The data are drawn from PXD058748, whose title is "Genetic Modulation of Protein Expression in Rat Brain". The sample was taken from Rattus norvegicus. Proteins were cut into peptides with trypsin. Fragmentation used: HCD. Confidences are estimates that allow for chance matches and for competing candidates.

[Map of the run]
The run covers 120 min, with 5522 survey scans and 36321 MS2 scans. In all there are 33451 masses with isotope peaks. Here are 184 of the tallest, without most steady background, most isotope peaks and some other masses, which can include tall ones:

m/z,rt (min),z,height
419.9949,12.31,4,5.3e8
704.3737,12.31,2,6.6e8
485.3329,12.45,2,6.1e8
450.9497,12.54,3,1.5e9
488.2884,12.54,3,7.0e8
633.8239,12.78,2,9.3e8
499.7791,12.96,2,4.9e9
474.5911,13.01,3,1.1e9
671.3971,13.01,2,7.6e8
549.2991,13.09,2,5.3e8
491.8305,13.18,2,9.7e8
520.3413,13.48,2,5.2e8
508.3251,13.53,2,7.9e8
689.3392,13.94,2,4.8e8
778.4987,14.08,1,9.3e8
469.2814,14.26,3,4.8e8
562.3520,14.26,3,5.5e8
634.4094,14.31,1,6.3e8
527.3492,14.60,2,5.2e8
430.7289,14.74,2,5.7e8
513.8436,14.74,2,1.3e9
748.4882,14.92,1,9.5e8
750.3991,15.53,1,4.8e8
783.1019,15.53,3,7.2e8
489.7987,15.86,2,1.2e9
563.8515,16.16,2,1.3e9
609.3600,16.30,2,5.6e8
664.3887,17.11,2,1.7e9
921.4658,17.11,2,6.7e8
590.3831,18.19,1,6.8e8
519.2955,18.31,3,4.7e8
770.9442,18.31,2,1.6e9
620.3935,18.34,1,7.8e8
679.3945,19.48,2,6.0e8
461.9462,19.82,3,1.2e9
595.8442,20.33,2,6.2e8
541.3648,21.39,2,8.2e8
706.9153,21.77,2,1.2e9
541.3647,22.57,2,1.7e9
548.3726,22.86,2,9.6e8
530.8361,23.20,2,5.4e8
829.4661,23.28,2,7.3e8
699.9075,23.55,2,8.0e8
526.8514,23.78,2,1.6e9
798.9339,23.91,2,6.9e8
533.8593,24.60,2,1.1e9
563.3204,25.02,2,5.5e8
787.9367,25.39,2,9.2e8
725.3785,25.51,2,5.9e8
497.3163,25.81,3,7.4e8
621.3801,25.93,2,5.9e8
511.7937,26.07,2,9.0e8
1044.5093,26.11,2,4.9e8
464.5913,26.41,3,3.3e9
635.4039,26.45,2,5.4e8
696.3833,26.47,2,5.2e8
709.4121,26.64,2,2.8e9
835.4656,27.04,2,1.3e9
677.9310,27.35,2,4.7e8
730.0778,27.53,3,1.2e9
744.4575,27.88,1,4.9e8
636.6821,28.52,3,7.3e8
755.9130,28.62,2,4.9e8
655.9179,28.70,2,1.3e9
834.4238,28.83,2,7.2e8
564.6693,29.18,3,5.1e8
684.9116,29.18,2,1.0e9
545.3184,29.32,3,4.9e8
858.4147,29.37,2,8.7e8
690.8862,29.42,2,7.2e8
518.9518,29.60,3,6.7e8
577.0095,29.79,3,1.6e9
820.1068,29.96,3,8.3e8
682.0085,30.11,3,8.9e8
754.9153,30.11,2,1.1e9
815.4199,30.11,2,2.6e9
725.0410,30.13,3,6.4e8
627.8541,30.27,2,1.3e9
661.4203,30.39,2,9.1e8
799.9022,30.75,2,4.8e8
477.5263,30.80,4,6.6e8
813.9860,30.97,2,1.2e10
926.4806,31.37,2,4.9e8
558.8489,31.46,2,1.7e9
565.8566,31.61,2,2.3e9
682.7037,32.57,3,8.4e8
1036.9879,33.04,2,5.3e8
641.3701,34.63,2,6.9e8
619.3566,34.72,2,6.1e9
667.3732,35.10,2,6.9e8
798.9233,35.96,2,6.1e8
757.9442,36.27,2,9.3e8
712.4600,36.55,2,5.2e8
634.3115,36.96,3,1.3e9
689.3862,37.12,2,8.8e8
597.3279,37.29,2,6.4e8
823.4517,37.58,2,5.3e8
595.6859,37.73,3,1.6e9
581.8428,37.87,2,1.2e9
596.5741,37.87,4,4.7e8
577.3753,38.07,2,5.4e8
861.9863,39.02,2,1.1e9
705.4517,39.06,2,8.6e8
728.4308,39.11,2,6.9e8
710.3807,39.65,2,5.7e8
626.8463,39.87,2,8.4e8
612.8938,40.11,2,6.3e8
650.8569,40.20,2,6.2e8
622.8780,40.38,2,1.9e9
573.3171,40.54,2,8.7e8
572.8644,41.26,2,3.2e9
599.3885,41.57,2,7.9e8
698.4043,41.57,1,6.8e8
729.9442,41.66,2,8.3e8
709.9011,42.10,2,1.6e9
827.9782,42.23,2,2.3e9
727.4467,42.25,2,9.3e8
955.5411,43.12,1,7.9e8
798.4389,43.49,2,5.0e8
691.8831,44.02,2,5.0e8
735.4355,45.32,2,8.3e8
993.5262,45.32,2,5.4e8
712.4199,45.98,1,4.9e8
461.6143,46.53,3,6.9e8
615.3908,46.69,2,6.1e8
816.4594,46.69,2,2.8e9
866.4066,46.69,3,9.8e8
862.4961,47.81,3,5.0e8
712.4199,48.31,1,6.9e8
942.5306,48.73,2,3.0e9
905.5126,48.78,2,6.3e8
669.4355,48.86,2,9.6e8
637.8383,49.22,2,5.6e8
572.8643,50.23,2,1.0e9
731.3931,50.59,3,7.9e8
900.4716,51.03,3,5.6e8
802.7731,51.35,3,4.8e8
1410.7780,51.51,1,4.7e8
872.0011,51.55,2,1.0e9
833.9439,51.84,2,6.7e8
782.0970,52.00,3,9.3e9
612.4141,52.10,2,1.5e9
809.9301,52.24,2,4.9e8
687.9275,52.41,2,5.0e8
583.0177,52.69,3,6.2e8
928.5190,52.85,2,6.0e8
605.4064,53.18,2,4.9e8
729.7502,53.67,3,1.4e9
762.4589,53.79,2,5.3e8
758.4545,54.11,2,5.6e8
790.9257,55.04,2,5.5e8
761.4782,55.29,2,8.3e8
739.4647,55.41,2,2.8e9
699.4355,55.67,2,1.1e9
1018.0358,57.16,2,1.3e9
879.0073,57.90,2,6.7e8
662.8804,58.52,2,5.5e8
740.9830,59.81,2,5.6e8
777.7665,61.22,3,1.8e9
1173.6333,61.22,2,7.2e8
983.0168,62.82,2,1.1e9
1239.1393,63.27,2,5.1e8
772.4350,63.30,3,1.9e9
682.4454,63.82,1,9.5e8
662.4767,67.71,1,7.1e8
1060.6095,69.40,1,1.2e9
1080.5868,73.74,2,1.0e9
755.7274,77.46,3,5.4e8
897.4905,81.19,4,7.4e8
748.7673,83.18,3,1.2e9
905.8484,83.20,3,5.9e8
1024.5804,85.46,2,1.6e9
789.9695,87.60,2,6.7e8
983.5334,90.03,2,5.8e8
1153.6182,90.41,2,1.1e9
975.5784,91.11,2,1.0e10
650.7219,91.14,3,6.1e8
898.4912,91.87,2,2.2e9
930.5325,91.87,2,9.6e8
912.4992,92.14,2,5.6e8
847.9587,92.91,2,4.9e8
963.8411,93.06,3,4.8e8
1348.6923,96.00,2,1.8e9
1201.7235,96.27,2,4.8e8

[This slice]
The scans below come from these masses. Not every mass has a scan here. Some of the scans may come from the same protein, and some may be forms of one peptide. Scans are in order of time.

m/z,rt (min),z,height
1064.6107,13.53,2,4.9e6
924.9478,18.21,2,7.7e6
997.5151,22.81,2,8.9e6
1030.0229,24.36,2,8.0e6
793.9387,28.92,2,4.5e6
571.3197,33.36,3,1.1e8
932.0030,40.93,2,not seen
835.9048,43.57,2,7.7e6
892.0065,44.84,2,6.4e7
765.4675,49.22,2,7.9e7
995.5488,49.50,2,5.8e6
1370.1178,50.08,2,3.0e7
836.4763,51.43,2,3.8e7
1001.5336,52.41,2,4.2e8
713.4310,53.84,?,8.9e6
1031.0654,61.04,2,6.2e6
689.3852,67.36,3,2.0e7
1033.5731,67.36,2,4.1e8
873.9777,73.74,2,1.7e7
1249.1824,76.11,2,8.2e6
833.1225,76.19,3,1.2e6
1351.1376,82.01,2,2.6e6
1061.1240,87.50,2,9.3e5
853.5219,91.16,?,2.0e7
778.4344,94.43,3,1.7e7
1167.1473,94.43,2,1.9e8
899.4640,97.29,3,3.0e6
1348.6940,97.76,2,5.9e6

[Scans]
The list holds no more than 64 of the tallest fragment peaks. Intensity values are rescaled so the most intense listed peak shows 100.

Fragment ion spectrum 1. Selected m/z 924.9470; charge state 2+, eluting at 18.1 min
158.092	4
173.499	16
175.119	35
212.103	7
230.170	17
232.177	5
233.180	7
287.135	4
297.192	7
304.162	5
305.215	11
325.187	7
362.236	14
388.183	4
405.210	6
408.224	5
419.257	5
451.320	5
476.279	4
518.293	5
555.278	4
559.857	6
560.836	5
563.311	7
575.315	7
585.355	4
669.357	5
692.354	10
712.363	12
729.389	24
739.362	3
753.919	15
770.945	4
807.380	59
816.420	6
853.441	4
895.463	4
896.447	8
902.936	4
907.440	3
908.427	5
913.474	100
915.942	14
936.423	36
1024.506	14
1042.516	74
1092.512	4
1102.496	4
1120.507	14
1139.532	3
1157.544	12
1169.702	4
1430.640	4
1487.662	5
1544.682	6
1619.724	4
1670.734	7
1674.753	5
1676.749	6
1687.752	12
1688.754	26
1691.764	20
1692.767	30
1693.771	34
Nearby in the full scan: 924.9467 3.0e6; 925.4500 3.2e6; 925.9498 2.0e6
Sequence: (+304.21)-GGGSEDEPSPGGLTER (secure)
Protein: mRNA cap guanine-N(7) methyltransferase (Rnmt, Q5U2U7)
Marked peaks:
y1-17 158.092
y1 175.119
int(PGG) 212.103
y2-17 287.135
y2 304.162
whole tag 305.215
int(PGGL) 325.187
b1 362.236
y3-17 388.183
y3 405.210
b2 419.257
b3 476.279
y4 518.293
int(PGGLTE) 555.278
b4 563.311
y5 575.315
b5 692.354
y7-17 712.363
y7 729.389
b6 807.380
y8 816.420
y9-18 895.463
y9-17 896.447
a7 908.427
y9 913.474
parent-18(2+) 915.942
b7 936.423
y10-18 1024.506
y10 1042.516
a9 1092.512
b9-18 1102.496
b9 1120.507
y11-18 1139.532
y11 1157.544
y14 1430.640
y15 1487.662

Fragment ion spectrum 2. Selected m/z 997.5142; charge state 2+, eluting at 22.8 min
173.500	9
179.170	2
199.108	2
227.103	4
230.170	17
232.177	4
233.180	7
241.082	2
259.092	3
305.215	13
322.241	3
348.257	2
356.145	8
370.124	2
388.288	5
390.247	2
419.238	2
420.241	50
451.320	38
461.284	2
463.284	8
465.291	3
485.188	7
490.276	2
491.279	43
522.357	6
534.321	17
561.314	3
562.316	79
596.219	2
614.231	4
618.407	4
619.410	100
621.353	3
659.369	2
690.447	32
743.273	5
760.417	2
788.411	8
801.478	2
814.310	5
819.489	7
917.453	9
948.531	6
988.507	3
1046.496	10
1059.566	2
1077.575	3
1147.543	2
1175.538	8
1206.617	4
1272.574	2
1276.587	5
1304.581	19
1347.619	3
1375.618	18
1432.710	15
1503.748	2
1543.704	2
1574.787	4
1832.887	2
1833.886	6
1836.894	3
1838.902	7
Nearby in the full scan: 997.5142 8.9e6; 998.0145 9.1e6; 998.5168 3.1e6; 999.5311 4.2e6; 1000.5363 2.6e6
Sequence: (+304.21)-DAAPEEEEEAPAK(+304.21) (secure)
Protein: Methionine synthase reductase (Mtrr, Q498R1)
Marked peaks:
int(PE-28) 199.108
int(PE) 227.103
int(EE-18) 241.082
int(EE) 259.092
whole tag 305.215
int(PEE) 356.145
b1 420.241
y1 451.320
a2 463.284
int(PEEE) 485.188
b2 491.279
y2 522.357
a3 534.321
b3 562.316
int(PEEEE) 614.231
y3 619.410
b4 659.369
y4 690.447
int(PEEEEE) 743.273
a5 760.417
b5 788.411
y5-18 801.478
y5 819.489
b6 917.453
y6 948.531
parent-18(2+) 988.507
b7 1046.496
y7-18 1059.566
y7 1077.575
a8 1147.543
b8 1175.538
y8 1206.617
a9 1276.587
b9 1304.581
a10 1347.619
b10 1375.618
y10 1432.710
y11 1503.748
b12 1543.704
y12 1574.787

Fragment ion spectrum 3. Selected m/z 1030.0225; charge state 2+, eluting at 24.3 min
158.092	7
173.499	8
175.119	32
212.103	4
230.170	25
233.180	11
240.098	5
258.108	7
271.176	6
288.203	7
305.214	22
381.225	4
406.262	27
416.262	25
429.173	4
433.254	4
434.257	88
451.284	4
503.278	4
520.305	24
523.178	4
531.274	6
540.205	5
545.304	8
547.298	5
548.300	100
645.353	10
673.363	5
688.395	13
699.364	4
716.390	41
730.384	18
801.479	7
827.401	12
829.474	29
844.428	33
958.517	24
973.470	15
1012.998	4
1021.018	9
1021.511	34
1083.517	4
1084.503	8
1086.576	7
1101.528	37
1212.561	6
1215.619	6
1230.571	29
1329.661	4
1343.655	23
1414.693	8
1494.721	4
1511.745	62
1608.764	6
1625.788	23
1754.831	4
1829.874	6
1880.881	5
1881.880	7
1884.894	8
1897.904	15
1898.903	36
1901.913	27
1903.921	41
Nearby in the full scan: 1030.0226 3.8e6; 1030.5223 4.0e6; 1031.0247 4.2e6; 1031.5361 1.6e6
Sequence: (+304.21)-ENPALEQENGQEQLR (secure)
Protein: GPRIN family member 3 (Gprin3, A0ABK0LZG4)
Marked peaks:
y1-17 158.092
y1 175.119
int(NP) 212.103
int(EQ-18) 240.098
int(EQ) 258.108
y2-17 271.176
y2 288.203
whole tag 305.214
a1 406.262
y3 416.262
int(QENG) 429.173
b1 434.257
a2 520.305
b2-17 531.274
y4 545.304
b2 548.300
b3 645.353
y5 673.363
a4 688.395
b4-17 699.364
b4 716.390
y6 730.384
a5 801.479
y7-17 827.401
b5 829.474
y7 844.428
b6 958.517
y8 973.470
parent-18(2+) 1021.018
parent-17(2+) 1021.511
y9-18 1083.517
y9-17 1084.503
b7 1086.576
y9 1101.528
y10-18 1212.561
b8 1215.619
y10 1230.571
b9 1329.661
y11 1343.655
y12 1414.693
y13-17 1494.721
y13 1511.745
y14-17 1608.764
y14 1625.788
b13-17 1754.831

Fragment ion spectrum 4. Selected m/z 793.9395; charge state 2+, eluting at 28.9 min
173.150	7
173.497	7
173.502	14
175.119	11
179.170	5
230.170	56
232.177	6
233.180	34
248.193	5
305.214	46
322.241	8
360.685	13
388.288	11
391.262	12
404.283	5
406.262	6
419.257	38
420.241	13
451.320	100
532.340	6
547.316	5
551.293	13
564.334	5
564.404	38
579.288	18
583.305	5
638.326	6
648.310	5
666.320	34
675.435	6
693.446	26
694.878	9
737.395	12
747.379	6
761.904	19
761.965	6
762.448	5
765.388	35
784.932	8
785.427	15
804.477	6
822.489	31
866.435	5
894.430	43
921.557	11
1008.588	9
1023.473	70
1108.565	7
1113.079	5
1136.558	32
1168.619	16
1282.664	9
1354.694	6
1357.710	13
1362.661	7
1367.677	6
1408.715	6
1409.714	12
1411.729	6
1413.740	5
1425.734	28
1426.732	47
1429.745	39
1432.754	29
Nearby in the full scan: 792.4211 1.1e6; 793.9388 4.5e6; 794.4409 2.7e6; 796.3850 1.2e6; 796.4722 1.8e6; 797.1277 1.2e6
Sequence: (+304.21)-NC(+57.02)SVEEIK(+304.21) (secure)
Protein: Caspase activity and apoptosis inhibitor 1 (Caap1, G3V6Y7)
Marked peaks:
whole tag 305.214
a1 391.262
b1 419.257
y1 451.320
a2 551.293
y2 564.404
b2 579.288
a3 638.326
b3-18 648.310
b3 666.320
y3-18 675.435
y3 693.446
a4 737.395
b4-18 747.379
b4 765.388
parent-18(2+) 784.932
parent-17(2+) 785.427
y4-18 804.477
y4 822.489
a5 866.435
b5 894.430
y5 921.557
y6 1008.588
b6 1023.473
a7 1108.565
b7 1136.558
y7 1168.619

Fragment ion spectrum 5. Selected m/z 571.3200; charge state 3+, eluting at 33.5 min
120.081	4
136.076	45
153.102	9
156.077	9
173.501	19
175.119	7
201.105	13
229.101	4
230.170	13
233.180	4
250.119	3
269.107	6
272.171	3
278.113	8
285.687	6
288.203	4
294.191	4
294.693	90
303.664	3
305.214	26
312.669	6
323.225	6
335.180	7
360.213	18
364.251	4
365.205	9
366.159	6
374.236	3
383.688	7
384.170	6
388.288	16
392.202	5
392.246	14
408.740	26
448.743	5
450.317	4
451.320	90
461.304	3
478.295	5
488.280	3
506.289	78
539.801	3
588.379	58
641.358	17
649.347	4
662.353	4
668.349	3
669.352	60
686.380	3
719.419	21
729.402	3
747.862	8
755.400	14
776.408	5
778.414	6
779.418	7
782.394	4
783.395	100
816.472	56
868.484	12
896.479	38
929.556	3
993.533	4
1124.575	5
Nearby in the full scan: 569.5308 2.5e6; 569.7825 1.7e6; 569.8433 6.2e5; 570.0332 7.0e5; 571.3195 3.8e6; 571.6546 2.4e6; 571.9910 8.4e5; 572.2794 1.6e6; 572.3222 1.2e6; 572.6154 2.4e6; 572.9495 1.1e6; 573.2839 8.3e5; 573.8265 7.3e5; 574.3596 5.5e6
Sequence: (+304.21)-SNYNLPMHK(+304.21) (secure)
Protein: Large ribosomal subunit protein uL4 (Rpl4, P50878)
Marked peaks:
imm(Y) 136.076
int(PM-28) 201.105
int(PM) 229.101
int(NY-28) 250.119
int(MH) 269.107
int(NY) 278.113
y2(2+) 294.693
whole tag 305.214
y3(2+) 360.213
a1 364.251
int(PMH) 366.159
b1 392.246
y4(2+) 408.740
y1 451.320
a2 478.295
b2-18 488.280
b2 506.289
y2 588.379
a3 641.358
b3 669.352
y3 719.419
a4 755.400
b4 783.395
y4 816.472
a5 868.484
b5 896.479
y5 929.556
b6 993.533
b7 1124.575

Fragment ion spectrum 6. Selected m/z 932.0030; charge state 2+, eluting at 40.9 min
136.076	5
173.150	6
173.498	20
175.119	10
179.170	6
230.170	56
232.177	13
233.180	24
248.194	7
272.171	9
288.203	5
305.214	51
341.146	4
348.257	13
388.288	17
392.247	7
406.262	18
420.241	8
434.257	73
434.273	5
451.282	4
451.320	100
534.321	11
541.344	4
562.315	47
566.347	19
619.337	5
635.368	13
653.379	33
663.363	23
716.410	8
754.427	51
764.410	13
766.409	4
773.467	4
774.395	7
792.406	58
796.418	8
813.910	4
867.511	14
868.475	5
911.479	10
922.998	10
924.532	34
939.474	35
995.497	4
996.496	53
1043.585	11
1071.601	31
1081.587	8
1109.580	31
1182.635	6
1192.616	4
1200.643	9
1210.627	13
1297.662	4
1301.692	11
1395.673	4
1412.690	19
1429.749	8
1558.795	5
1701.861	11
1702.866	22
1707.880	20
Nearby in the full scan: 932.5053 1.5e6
Sequence: (+304.21)-EQTEFGITSDK(+304.21) (secure)
Protein: Inhibitor of nuclear factor kappa-B kinase subunit beta (Ikbkb, Q9QY78)
Marked peaks:
whole tag 305.214
a1 406.262
b1 434.257
y1 451.320
a2 534.321
b2 562.315
y2 566.347
a3 635.368
y3 653.379
b3 663.363
y4 754.427
a4 764.410
b4-18 774.395
b4 792.406
y5 867.511
a5 911.479
parent-18(2+) 922.998
y6 924.532
b5 939.474
b6 996.496
y7 1071.601
a7 1081.587
b7 1109.580
y8-18 1182.635
b8-18 1192.616
y8 1200.643
b8 1210.627
b9 1297.662
y9 1301.692
b10 1412.690
y10 1429.749

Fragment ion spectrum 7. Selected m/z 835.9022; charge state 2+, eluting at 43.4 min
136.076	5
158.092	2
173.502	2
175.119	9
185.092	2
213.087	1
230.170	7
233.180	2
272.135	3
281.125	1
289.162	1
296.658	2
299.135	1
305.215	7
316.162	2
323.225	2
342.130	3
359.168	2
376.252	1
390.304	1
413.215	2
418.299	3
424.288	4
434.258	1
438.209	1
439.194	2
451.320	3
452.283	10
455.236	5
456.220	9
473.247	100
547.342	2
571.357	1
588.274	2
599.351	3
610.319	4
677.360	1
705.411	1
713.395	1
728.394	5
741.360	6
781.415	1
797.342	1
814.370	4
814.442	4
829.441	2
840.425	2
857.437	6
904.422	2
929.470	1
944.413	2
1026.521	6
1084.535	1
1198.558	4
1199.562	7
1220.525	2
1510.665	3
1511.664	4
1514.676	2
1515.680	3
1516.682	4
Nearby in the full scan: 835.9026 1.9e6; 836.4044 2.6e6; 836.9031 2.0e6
Sequence: (+304.21)-FFEEPEDPSNR (secure)
Protein: Serine/threonine-protein phosphatase 2A 55 kDa regulatory subunit B beta isoform (Ppp2r2b, P36877)
Marked peaks:
y1-17 158.092
y1 175.119
int(PS) 185.092
int(DP) 213.087
y2-17 272.135
int(PSN-18) 281.125
y2 289.162
int(PSN) 299.135
whole tag 305.215
int(PED) 342.130
a1 424.288
b1 452.283
y4-18 455.236
y4-17 456.220
y4 473.247
a2 571.357
y5 588.274
b2 599.351
b3 728.394
y7-17 797.342
y7 814.370
a4 829.441
b4 857.437
b7 1198.558

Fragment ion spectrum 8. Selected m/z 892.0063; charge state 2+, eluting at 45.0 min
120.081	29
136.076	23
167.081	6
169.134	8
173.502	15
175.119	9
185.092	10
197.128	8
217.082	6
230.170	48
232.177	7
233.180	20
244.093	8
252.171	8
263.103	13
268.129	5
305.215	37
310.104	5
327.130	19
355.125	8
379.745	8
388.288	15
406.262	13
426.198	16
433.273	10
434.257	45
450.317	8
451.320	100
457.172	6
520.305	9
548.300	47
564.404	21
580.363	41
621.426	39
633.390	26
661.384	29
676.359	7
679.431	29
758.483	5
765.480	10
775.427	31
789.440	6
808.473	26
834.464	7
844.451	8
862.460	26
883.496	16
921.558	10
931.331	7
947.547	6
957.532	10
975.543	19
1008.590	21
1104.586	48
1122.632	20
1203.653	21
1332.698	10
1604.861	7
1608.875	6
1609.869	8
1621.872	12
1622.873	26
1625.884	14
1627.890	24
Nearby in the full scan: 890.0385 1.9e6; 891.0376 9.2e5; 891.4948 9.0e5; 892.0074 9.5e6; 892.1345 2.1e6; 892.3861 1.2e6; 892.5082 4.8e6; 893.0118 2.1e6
Sequence: (+304.21)-ENINSLEVEK(+304.21) (secure)
Protein: Pinin (Pnn, D3ZAY8)
Marked peaks:
whole tag 305.215
a1 406.262
b1 434.257
y1 451.320
a2 520.305
b2 548.300
y2 580.363
a3 633.390
b3 661.384
y3 679.431
b4 775.427
y4 808.473
a5 834.464
b5-18 844.451
b5 862.460
parent-17(2+) 883.496
y5 921.558
a6 947.547
b6-18 957.532
b6 975.543
y6 1008.590
b7 1104.586
y7 1122.632
b8 1203.653
b9 1332.698

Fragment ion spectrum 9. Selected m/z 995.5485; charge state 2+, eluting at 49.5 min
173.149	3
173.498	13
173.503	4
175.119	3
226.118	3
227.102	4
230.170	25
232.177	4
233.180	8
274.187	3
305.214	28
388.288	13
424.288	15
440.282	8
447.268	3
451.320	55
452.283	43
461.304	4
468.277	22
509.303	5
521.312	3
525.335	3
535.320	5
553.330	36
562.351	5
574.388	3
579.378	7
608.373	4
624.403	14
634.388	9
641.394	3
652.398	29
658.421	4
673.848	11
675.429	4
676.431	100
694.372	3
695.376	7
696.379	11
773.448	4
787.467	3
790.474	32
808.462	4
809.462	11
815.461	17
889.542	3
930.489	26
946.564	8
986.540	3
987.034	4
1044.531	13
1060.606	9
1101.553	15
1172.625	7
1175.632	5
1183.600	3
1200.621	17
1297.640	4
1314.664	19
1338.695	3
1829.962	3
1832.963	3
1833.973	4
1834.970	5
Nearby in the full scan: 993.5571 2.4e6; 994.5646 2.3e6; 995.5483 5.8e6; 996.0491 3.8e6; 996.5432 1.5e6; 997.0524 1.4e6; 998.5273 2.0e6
Sequence: (+304.21)-FTVYDNGVNPQK(+304.21) (secure)
Protein: Tubby protein homolog (Tub, O88808)
Marked peaks:
int(PQ) 226.118
whole tag 305.214
a1 424.288
y1 451.320
b1 452.283
a2 525.335
b2-18 535.320
b2 553.330
y2-17 562.351
y2 579.378
a3 624.403
b3-18 634.388
b3 652.398
y3-18 658.421
y3 676.431
y4-17 773.448
a4 787.467
y4 790.474
b4 815.461
y5 889.542
b5 930.489
y6 946.564
parent-18(2+) 986.540
parent-17(2+) 987.034
b6 1044.531
y7 1060.606
b7 1101.553
a8 1172.625
y8 1175.632
b8-17 1183.600
b8 1200.621
b9-17 1297.640
b9 1314.664
y9 1338.695

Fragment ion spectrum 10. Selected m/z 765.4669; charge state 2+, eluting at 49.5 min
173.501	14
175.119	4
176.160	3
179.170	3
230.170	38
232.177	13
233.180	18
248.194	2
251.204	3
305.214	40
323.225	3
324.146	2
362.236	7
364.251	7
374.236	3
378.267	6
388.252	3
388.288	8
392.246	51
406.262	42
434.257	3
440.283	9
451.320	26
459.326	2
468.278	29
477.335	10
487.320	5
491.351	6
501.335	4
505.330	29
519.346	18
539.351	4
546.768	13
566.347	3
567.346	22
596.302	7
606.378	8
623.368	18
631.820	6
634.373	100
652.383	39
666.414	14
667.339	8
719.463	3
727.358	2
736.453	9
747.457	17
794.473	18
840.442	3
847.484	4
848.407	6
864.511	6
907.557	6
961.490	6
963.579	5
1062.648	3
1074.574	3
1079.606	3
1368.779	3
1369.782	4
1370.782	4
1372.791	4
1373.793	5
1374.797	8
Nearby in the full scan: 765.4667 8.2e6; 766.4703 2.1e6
Sequence: (+304.21)-YVVQIGDK(+304.21) (probable)
Protein: Cytoplasmic dynein 2 heavy chain 1 (Dync2h1, Q9JJ79)
Marked peaks:
whole tag 305.214
a1 440.283
y1 451.320
b1 468.278
a2 539.351
y2 566.347
b2 567.346
y3 623.368
b3 666.414
y4 736.453
b4 794.473
y5-17 847.484
y5 864.511
b5 907.557
y6 963.579
y7 1062.648
b7 1079.606

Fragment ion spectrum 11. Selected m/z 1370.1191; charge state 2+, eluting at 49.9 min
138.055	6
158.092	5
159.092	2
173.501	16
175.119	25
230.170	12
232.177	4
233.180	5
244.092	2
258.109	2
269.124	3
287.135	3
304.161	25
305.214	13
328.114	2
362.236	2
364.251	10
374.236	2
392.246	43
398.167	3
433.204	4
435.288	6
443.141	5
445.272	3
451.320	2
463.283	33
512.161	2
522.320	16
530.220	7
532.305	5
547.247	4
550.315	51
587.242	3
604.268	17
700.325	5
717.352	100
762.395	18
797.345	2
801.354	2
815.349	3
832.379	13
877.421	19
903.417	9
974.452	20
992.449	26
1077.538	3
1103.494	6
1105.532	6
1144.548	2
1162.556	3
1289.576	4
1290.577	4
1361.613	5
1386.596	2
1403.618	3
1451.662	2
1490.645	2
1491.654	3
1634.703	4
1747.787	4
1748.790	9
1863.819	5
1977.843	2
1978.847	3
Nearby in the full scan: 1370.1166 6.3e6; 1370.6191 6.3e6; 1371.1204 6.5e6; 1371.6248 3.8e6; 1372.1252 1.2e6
Sequence: (+304.21)-SASPDDDLGSSNWEAADLGNEER (secure)
Protein: Small acidic protein (C1h11orf58, A6I8D2)
Marked peaks:
y1-17 158.092
imm(W) 159.092
y1 175.119
int(NE) 244.092
int(AAD) 258.109
y2-17 287.135
y2 304.161
whole tag 305.214
int(PDD) 328.114
a1 364.251
b1 392.246
y3 433.204
a2 435.288
int(PDDD) 443.141
b2-18 445.272
b2 463.283
a3 522.320
y4-17 530.220
b3-18 532.305
y4 547.247
b3 550.315
y5-17 587.242
y5 604.268
y6-17 700.325
y6 717.352
b5 762.395
y7-17 815.349
y7 832.379
b6 877.421
y8 903.417
y9 974.452
b7 992.449
a8 1077.538
y10 1103.494
b8 1105.532
b9-18 1144.548
b9 1162.556
y11 1289.576
y11+i 1290.577
parent-17(2+) 1361.613
y12-17 1386.596
y12 1403.618
y13 1490.645
y13+i 1491.654
y15 1634.703
y16 1747.787
y18 1977.843
y18+i 1978.847

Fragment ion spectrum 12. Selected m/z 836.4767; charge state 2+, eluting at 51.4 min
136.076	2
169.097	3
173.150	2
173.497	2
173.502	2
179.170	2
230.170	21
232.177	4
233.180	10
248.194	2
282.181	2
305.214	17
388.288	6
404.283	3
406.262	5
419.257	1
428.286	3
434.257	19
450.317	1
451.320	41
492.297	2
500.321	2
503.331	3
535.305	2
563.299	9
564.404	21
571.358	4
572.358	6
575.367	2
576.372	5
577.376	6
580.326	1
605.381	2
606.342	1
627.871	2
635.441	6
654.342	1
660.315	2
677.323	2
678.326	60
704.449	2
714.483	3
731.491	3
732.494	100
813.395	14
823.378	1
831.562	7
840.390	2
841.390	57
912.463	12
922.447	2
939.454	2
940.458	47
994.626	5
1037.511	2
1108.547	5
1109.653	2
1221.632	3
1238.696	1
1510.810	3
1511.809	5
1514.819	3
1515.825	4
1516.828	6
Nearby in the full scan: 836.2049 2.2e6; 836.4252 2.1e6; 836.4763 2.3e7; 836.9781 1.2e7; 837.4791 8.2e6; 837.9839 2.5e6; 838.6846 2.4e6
Sequence: (+304.21)-EEDYVPALK(+304.21) (secure)
Protein: SKI3 subunit of superkiller complex (Skic3, D3ZL50)
Marked peaks:
imm(Y) 136.076
int(PA) 169.097
int(PAL) 282.181
whole tag 305.214
a1 406.262
b1 434.257
y1 451.320
a2 535.305
b2 563.299
y2 564.404
y3 635.441
b3-18 660.315
b3 678.326
y4-18 714.483
y4 732.494
a4 813.395
b4-18 823.378
y5 831.562
b4 841.390
a5 912.463
b5-18 922.447
b5 940.458
y6 994.626
b6 1037.511
b7 1108.547
y7 1109.653
b8 1221.632
y8 1238.696

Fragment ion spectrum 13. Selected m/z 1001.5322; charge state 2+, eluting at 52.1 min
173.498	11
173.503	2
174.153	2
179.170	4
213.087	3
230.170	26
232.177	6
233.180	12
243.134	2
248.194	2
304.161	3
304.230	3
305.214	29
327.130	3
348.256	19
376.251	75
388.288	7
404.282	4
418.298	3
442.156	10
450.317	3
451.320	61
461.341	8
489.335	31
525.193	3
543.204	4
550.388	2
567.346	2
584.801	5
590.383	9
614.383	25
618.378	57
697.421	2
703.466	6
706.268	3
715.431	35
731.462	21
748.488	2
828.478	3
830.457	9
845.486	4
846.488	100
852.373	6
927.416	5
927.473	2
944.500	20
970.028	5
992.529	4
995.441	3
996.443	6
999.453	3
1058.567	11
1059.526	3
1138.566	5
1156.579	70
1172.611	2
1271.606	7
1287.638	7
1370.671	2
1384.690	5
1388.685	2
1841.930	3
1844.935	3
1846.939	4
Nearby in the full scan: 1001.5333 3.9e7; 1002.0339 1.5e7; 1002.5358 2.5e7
Sequence: (+304.21)-ALELDPDNDTYK(+304.21) (secure)
Protein: Small glutamine-rich tetratricopeptide repeat-containing protein alpha (Sgta, O70593)
Marked peaks:
int(DP) 213.087
int(LE) 243.134
whole tag 305.214
int(PDN) 327.130
a1 348.256
b1 376.251
int(DPDN) 442.156
y1 451.320
a2 461.341
b2 489.335
int(PDNDT) 543.204
a3 590.383
y2 614.383
b3 618.378
y3-18 697.421
a4 703.466
int(PDNDTY) 706.268
y3 715.431
b4 731.462
b5-18 828.478
y4 830.457
b5 846.488
y5-17 927.473
y5 944.500
parent-18(2+) 992.529
b7 1058.567
y6 1059.526
y7-18 1138.566
y7 1156.579
b8 1172.611
y8 1271.606
b9 1287.638
b10-18 1370.671
y9 1384.690
b10 1388.685

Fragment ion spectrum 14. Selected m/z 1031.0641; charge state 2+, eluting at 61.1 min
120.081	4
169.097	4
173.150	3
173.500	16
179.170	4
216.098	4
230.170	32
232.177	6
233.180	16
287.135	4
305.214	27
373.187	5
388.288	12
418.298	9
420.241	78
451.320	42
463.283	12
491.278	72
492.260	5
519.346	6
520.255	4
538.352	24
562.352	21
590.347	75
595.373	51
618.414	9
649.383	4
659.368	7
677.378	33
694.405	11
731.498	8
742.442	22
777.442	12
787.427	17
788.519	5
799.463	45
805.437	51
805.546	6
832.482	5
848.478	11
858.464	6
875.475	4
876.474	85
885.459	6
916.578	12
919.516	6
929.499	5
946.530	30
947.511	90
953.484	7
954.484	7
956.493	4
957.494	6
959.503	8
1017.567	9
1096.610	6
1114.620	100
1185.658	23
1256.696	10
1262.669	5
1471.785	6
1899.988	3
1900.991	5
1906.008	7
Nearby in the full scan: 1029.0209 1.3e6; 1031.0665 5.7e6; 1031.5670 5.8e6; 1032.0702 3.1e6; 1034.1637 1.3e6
Sequence: (+304.21)-DAVSQAAPAFGFGSK(+304.21) (secure)
Protein: Nucleoporin NUP42 (Nup42, A6K571)
Marked peaks:
imm(F) 120.081
int(AP) 169.097
int(SQ) 216.098
int(SQA) 287.135
whole tag 305.214
int(PAFG) 373.187
b1 420.241
y1 451.320
a2 463.283
b2 491.278
int(PAFGF) 520.255
y2 538.352
a3 562.352
b3 590.347
y3 595.373
a4 649.383
b4-18 659.368
b4 677.378
y4 742.442
a5 777.442
b5-18 787.427
y5 799.463
b5 805.437
a6 848.478
b6-18 858.464
b6 876.474
a7 919.516
b7-18 929.499
y6 946.530
b7 947.511
y7 1017.567
y8-18 1096.610
y8 1114.620
y9 1185.658
y10 1256.696
b10 1262.669
y12 1471.785

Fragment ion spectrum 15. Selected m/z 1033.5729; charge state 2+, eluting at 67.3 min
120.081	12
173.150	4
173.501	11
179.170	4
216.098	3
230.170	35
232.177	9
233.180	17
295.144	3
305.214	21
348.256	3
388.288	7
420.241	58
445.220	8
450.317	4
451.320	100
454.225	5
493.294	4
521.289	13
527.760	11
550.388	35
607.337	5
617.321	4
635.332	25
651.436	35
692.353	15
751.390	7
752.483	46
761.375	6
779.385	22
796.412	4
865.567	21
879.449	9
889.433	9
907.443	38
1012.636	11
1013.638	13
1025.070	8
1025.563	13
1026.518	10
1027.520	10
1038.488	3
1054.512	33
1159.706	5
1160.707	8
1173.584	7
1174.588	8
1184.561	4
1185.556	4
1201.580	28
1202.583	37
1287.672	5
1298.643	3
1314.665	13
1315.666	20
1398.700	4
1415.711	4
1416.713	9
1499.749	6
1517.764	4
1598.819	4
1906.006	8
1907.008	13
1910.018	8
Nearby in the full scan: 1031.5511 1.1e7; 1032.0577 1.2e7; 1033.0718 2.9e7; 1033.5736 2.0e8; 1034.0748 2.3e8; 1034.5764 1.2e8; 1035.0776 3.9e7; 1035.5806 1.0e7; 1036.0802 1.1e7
Sequence: (+304.21)-DTNGSQFFITTVK(+304.21) (secure)
Protein: Peptidyl-prolyl cis-trans isomerase B (Ppib, P24368)
Marked peaks:
imm(F) 120.081
int(TN) 216.098
int(FF) 295.144
whole tag 305.214
b1 420.241
y1 451.320
a2 493.294
b2 521.289
y2 550.388
a3 607.337
b3-18 617.321
b3 635.332
y3 651.436
b4 692.353
a5 751.390
y4 752.483
b5-18 761.375
b5 779.385
y5 865.567
a6 879.449
b6-18 889.433
b6 907.443
y6 1012.636
y6+i 1013.638
parent-17(2+) 1025.070
parent-17(2+)+i 1025.563
a7 1026.518
a7+i 1027.520
b7 1054.512
y7 1159.706
a8 1173.584
a8+i 1174.588
b8-17 1184.561
b8-17+i 1185.556
b8 1201.580
b8+i 1202.583
b9 1314.665
b9+i 1315.666
b10 1415.711

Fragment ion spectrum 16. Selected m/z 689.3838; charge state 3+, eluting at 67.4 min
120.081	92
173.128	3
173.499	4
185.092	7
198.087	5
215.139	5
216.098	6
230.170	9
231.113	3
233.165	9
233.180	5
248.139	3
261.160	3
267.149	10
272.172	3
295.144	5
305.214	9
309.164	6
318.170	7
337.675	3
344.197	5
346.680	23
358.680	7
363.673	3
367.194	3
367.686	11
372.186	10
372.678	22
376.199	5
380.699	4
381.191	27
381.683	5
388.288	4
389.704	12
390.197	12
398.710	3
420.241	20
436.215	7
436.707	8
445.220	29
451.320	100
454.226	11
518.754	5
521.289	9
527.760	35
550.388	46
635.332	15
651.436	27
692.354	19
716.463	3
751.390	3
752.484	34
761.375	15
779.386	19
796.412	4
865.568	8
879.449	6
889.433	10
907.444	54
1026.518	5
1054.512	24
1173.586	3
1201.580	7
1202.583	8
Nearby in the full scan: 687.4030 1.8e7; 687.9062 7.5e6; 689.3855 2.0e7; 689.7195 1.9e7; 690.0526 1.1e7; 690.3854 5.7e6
Same neutral mass as scan 15, in a different charge state and at about the same time. The peaks in common include that scan's b6, b7, b8, y1, y2, y3, y4 and y5.
Sequence: (+304.21)-DTNGSQFFITTVK(+304.21) (secure)
Protein: Peptidyl-prolyl cis-trans isomerase B (Ppib, P24368)
Marked peaks:
imm(F) 120.081
int(TN-18) 198.087
int(IT) 215.139
int(TN) 216.098
int(FI-28) 233.165
int(FI) 261.160
int(FF-28) 267.149
int(FF) 295.144
whole tag 305.214
b1 420.241
y1 451.320
b2 521.289
y2 550.388
b3 635.332
y3 651.436
b4 692.354
a5 751.390
y4 752.484
b5-18 761.375
b5 779.386
y5 865.568
a6 879.449
b6-18 889.433
b6 907.444
a7 1026.518
b7 1054.512
a8 1173.586
b8 1201.580
b8+i 1202.583

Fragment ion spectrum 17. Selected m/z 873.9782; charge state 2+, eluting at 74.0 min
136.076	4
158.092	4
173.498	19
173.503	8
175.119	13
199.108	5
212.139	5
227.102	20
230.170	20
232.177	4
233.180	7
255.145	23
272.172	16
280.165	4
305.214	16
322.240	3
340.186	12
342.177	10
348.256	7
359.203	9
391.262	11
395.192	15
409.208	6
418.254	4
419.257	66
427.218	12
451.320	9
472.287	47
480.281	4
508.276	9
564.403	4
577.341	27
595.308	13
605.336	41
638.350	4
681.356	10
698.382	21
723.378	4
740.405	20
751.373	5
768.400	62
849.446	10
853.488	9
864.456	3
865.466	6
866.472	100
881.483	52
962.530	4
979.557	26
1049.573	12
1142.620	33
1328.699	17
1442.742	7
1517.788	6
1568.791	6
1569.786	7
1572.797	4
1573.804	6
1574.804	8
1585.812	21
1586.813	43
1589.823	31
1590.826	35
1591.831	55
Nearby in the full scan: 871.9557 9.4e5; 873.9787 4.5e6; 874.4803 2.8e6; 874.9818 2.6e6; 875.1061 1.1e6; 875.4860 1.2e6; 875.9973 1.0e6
Sequence: (+304.21)-NWYLPAPEISPR (secure)
Protein: Endoplasmic reticulum metallopeptidase 1 (Ermp1, Q6UPR8)
Marked peaks:
imm(Y) 136.076
y1-17 158.092
y1 175.119
int(PE-28) 199.108
int(PE) 227.102
y2-17 255.145
y2 272.172
whole tag 305.214
int(PEI) 340.186
y3-17 342.177
y3 359.203
a1 391.262
int(PAPE) 395.192
b1 419.257
int(PEIS) 427.218
y4 472.287
int(PAPEI) 508.276
a2 577.341
int(PAPEIS) 595.308
b2 605.336
y6-17 681.356
y6 698.382
a3 740.405
b3-17 751.373
b3 768.400
y8-17 849.446
a4 853.488
b4-17 864.456
parent-17(2+) 865.466
y8 866.472
b4 881.483
y9-17 962.530
y9 979.557
b6 1049.573
y10 1142.620
y11 1328.699

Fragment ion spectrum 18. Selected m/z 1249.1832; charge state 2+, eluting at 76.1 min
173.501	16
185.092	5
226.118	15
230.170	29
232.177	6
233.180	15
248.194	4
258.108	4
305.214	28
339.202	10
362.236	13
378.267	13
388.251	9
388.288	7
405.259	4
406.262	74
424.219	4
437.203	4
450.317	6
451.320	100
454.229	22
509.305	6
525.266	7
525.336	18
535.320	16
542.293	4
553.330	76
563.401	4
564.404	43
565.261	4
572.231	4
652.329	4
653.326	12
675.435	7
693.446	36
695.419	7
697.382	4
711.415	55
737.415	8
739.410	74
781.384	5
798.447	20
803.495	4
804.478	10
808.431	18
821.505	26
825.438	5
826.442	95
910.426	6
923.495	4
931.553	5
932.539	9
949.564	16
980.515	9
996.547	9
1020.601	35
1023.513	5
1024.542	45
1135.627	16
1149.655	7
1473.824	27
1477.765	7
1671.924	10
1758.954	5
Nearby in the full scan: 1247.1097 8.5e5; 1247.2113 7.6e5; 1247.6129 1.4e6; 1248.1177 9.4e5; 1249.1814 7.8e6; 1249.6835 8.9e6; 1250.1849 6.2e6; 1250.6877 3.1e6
Sequence: (+304.21)-TFWSPTPQLDAQQEIK(+304.21) (secure)
Protein: WD repeat-containing protein 41 (Wdr41, B2RYI7)
Marked peaks:
int(SP) 185.092
int(PQ) 226.118
int(QE) 258.108
whole tag 305.214
int(PQL) 339.202
a1 378.267
b1 406.262
int(PTPQ) 424.219
y1 451.320
int(PQLD) 454.229
int(PQLDA) 525.266
a2 525.336
b2-18 535.320
b2 553.330
y2 564.404
int(PTPQLD) 652.329
int(PQLDAQ) 653.326
y3-18 675.435
y3 693.446
a3 711.415
y10(2+) 737.415
b3 739.410
a4 798.447
y4-18 803.495
y4-17 804.478
b4-18 808.431
y4 821.505
b4 826.442
b5 923.495
y5-18 931.553
y5-17 932.539
y5 949.564
a6 996.547
y6 1020.601
b6 1024.542
y7 1135.627
y10 1473.824
b10 1477.765
y12 1671.924
y13 1758.954

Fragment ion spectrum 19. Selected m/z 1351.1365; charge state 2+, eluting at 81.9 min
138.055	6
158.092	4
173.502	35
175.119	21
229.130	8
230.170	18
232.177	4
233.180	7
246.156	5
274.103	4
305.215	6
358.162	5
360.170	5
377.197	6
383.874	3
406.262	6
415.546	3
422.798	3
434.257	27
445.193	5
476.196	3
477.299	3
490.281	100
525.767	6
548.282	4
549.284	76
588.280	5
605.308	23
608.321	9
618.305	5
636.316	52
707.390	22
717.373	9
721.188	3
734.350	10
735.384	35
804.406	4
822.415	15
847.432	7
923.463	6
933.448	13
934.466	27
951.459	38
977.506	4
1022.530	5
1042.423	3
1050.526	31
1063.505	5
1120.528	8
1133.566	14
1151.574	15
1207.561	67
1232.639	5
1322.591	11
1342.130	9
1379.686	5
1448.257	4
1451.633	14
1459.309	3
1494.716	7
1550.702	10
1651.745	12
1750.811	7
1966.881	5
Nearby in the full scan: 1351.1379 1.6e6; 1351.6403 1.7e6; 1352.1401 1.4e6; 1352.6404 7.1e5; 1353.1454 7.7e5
Sequence: (+304.21)-EDSVSEVTVEDSGESLEDLMAR (secure)
Protein: Ubiquitin-like modifier-activating enzyme 5 (Uba5, Q5M7A4)
Marked peaks:
y1-17 158.092
y1 175.119
y2-17 229.130
y2 246.156
int(SGE) 274.103
whole tag 305.215
int(LED) 358.162
y3-17 360.170
y3 377.197
a1 406.262
b1 434.257
int(TVED) 445.193
y4 490.281
b2 549.284
y5-17 588.280
y5 605.308
a3 608.321
b3-18 618.305
b3 636.316
a4 707.390
b4-18 717.373
y6 734.350
b4 735.384
b5-18 804.406
b5 822.415
y7 847.432
a6 923.463
b6-18 933.448
y8 934.466
b6 951.459
a7 1022.530
b7 1050.526
y9 1063.505
y10 1120.528
b8-18 1133.566
b8 1151.574
y11 1207.561
b9-18 1232.639
y12 1322.591
parent-18(2+) 1342.130
b10 1379.686
y13 1451.633
b11 1494.716
y14 1550.702
y15 1651.745
y16 1750.811
y18 1966.881

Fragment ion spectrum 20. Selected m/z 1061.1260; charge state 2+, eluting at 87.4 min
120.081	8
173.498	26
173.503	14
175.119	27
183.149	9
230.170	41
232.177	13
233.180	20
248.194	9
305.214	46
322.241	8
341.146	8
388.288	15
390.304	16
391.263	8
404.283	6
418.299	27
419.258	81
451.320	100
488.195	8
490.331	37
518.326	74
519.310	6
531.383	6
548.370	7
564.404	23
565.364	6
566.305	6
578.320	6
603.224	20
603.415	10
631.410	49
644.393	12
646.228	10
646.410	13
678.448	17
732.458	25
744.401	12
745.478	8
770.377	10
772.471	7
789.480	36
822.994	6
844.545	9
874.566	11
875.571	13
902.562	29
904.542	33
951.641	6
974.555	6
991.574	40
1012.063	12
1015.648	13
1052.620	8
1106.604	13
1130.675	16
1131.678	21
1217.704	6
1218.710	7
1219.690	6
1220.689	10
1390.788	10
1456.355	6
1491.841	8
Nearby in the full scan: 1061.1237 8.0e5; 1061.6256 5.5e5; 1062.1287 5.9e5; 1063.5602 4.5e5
Sequence: (+304.21)-NVLTGIIDSPENLK(+304.21) (secure)
Protein: Pecanex-like protein (Pcnx4, F1M711)
Marked peaks:
whole tag 305.214
int(PEN) 341.146
a1 391.263
b1 419.258
y1 451.320
a2 490.331
b2 518.326
y2 564.404
a3 603.415
b3 631.410
y3 678.448
b4 732.458
b5 789.480
a6 874.566
b6 902.562
y5 904.542
y6-17 974.555
y6 991.574
b7 1015.648
parent-17(2+) 1052.620
y7 1106.604
b8 1130.675
b8+i 1131.678
b9 1217.704
b9+i 1218.710
y8 1219.690

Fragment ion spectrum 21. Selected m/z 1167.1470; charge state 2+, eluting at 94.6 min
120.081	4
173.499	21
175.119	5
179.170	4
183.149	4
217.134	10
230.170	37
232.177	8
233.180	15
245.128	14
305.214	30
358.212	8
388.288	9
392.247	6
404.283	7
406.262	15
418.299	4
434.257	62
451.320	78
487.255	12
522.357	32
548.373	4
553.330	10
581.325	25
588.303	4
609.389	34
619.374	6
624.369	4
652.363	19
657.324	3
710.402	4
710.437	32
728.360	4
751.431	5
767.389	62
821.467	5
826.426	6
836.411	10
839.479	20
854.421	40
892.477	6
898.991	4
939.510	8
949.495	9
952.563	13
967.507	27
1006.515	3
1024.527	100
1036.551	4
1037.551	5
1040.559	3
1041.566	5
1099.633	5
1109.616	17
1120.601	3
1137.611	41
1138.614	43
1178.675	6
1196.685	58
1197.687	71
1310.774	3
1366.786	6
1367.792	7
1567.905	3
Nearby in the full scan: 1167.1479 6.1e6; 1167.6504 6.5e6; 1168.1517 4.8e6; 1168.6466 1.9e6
Sequence: (+304.21)-EFADSLGIPFLETSAK(+304.21) (secure)
Protein: Ras-related protein Rab-1A (Rab1A, Q6NYB7)
Marked peaks:
imm(F) 120.081
int(PF-28) 217.134
int(PF) 245.128
whole tag 305.214
int(IPF) 358.212
a1 406.262
b1 434.257
y1 451.320
int(PFLE) 487.255
y2 522.357
a2 553.330
b2 581.325
int(PFLET) 588.303
y3 609.389
a3 624.369
b3 652.363
y4 710.437
b4 767.389
y5-18 821.467
a5 826.426
b5-18 836.411
y5 839.479
b5 854.421
a6 939.510
b6-18 949.495
y6 952.563
b6 967.507
b7-18 1006.515
b7 1024.527
y7 1099.633
a8 1109.616
b8 1137.611
b8+i 1138.614
y8-18 1178.675
y8 1196.685
y8+i 1197.687
y10 1366.786
y10+i 1367.792

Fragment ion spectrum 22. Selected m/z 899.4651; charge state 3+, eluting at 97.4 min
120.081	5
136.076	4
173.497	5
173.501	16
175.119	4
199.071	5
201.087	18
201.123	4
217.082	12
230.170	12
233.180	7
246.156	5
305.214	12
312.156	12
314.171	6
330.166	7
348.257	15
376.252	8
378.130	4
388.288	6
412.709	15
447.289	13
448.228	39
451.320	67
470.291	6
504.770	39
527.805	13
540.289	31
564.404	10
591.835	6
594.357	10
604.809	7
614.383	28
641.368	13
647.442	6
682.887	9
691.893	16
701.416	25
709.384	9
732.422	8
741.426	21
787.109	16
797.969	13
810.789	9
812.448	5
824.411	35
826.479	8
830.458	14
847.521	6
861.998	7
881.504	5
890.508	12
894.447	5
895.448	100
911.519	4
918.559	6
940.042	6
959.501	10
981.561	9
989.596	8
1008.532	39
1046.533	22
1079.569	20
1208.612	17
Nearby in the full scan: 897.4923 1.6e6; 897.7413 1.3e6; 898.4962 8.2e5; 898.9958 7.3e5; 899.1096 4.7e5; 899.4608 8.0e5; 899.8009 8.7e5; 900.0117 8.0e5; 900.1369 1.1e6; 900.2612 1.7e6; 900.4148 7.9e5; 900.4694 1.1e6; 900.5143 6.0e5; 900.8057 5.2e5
Sequence: (+304.21)-AAFDDAIAELDTLSEESYK(+304.21) (secure)
Protein: 14-3-3 protein epsilon (Ywhae, P62260)
Marked peaks:
imm(F) 120.081
imm(Y) 136.076
int(DT-18) 199.071
int(AE) 201.087
int(LS) 201.123
int(DT) 217.082
whole tag 305.214
int(LDT-18) 312.156
int(IAE) 314.171
int(LDT) 330.166
a1 348.257
b1 376.252
int(FDD) 378.130
b2 447.289
y1 451.320
b3 594.357
y2 614.383
y3 701.416
b4 709.384
y4-18 812.448
b5 824.411
y4 830.458
b6 895.448
y5 959.501
b7 1008.532
y6 1046.533
b8 1079.569
b9 1208.612

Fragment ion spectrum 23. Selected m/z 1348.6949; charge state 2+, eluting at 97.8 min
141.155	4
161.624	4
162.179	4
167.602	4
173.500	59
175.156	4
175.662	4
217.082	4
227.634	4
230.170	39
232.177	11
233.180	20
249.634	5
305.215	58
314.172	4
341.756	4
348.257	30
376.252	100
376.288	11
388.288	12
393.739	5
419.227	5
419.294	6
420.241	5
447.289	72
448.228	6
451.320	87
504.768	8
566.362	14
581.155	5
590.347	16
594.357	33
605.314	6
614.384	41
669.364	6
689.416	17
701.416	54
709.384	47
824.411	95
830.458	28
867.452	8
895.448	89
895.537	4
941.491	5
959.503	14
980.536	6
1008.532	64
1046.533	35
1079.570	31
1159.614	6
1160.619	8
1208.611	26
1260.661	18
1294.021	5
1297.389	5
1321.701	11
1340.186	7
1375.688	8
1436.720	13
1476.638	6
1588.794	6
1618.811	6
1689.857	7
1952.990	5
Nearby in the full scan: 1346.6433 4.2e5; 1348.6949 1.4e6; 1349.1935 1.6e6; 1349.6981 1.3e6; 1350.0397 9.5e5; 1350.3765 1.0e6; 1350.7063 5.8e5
The same neutral mass as scan 22, at another charge and at about the same time. Shared peaks include scan 22's b8, b9, y1, y2, y3, y4, y5 and y6.
Sequence: (+304.21)-AAFDDAIAELDTLSEESYK(+304.21) (secure)
Protein: 14-3-3 protein epsilon (Ywhae, P62260)
Marked peaks:
int(DT) 217.082
whole tag 305.215
int(IAE) 314.172
a1 348.257
b1 376.252
a2 419.294
b2 447.289
y1 451.320
a3 566.362
b3 594.357
y2 614.384
y3 701.416
b4 709.384
b5 824.411
y4 830.458
a6 867.452
b6 895.448
y5-18 941.491
y5 959.503
a7 980.536
b7 1008.532
y6 1046.533
b8 1079.570
y7 1159.614
y7+i 1160.619
b9 1208.611
y8 1260.661
b10 1321.701
parent-17(2+) 1340.186
y9 1375.688
b11 1436.720

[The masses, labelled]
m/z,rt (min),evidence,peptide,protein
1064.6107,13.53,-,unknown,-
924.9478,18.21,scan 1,(+304.21)-GGGSEDEPSPGGLTER,Rnmt
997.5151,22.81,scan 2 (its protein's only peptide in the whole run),(+304.21)-DAAPEEEEEAPAK(+304.21),Mtrr (rests on one peptide)
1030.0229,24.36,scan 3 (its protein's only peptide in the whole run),(+304.21)-ENPALEQENGQEQLR,Gprin3 (rests on one peptide)
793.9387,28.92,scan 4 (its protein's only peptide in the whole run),(+304.21)-NC(+57.02)SVEEIK(+304.21),Caap1 (rests on one peptide)
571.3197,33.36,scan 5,(+304.21)-SNYNLPMHK(+304.21),Rpl4
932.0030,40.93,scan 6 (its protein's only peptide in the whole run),(+304.21)-EQTEFGITSDK(+304.21),Ikbkb (rests on one peptide)
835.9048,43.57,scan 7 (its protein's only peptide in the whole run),(+304.21)-FFEEPEDPSNR,Ppp2r2b (rests on one peptide)
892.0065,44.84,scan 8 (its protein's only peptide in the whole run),(+304.21)-ENINSLEVEK(+304.21),Pnn (rests on one peptide)
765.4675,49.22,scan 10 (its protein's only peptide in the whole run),(+304.21)-YVVQIGDK(+304.21),Dync2h1 (rests on one peptide)
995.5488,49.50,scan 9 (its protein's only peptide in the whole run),(+304.21)-FTVYDNGVNPQK(+304.21),Tub (rests on one peptide)
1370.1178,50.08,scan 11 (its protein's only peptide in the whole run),(+304.21)-SASPDDDLGSSNWEAADLGNEER,C1h11orf58 (rests on one peptide)
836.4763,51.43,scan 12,(+304.21)-EEDYVPALK(+304.21),Skic3
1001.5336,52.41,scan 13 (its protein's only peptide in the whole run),(+304.21)-ALELDPDNDTYK(+304.21),Sgta (rests on one peptide)
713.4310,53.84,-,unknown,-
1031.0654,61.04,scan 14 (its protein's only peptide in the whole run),(+304.21)-DAVSQAAPAFGFGSK(+304.21),Nup42 (rests on one peptide)
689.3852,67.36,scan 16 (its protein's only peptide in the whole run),(+304.21)-DTNGSQFFITTVK(+304.21),Ppib (rests on one peptide)
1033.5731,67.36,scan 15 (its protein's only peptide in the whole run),(+304.21)-DTNGSQFFITTVK(+304.21),Ppib (rests on one peptide)
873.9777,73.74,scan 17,(+304.21)-NWYLPAPEISPR,Ermp1
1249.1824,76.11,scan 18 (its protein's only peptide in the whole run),(+304.21)-TFWSPTPQLDAQQEIK(+304.21),Wdr41 (rests on one peptide)
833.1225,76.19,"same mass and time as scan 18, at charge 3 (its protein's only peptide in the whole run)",(+304.21)-TFWSPTPQLDAQQEIK(+304.21),Wdr41 (rests on one peptide)
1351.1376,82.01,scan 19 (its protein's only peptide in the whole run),(+304.21)-EDSVSEVTVEDSGESLEDLMAR,Uba5 (rests on one peptide)
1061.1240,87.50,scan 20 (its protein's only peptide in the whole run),(+304.21)-NVLTGIIDSPENLK(+304.21),Pcnx4 (rests on one peptide)
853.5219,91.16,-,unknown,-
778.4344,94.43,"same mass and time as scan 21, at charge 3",(+304.21)-EFADSLGIPFLETSAK(+304.21),Rab1A
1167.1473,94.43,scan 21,(+304.21)-EFADSLGIPFLETSAK(+304.21),Rab1A
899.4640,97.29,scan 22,(+304.21)-AAFDDAIAELDTLSEESYK(+304.21),Ywhae
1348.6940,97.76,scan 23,(+304.21)-AAFDDAIAELDTLSEESYK(+304.21),Ywhae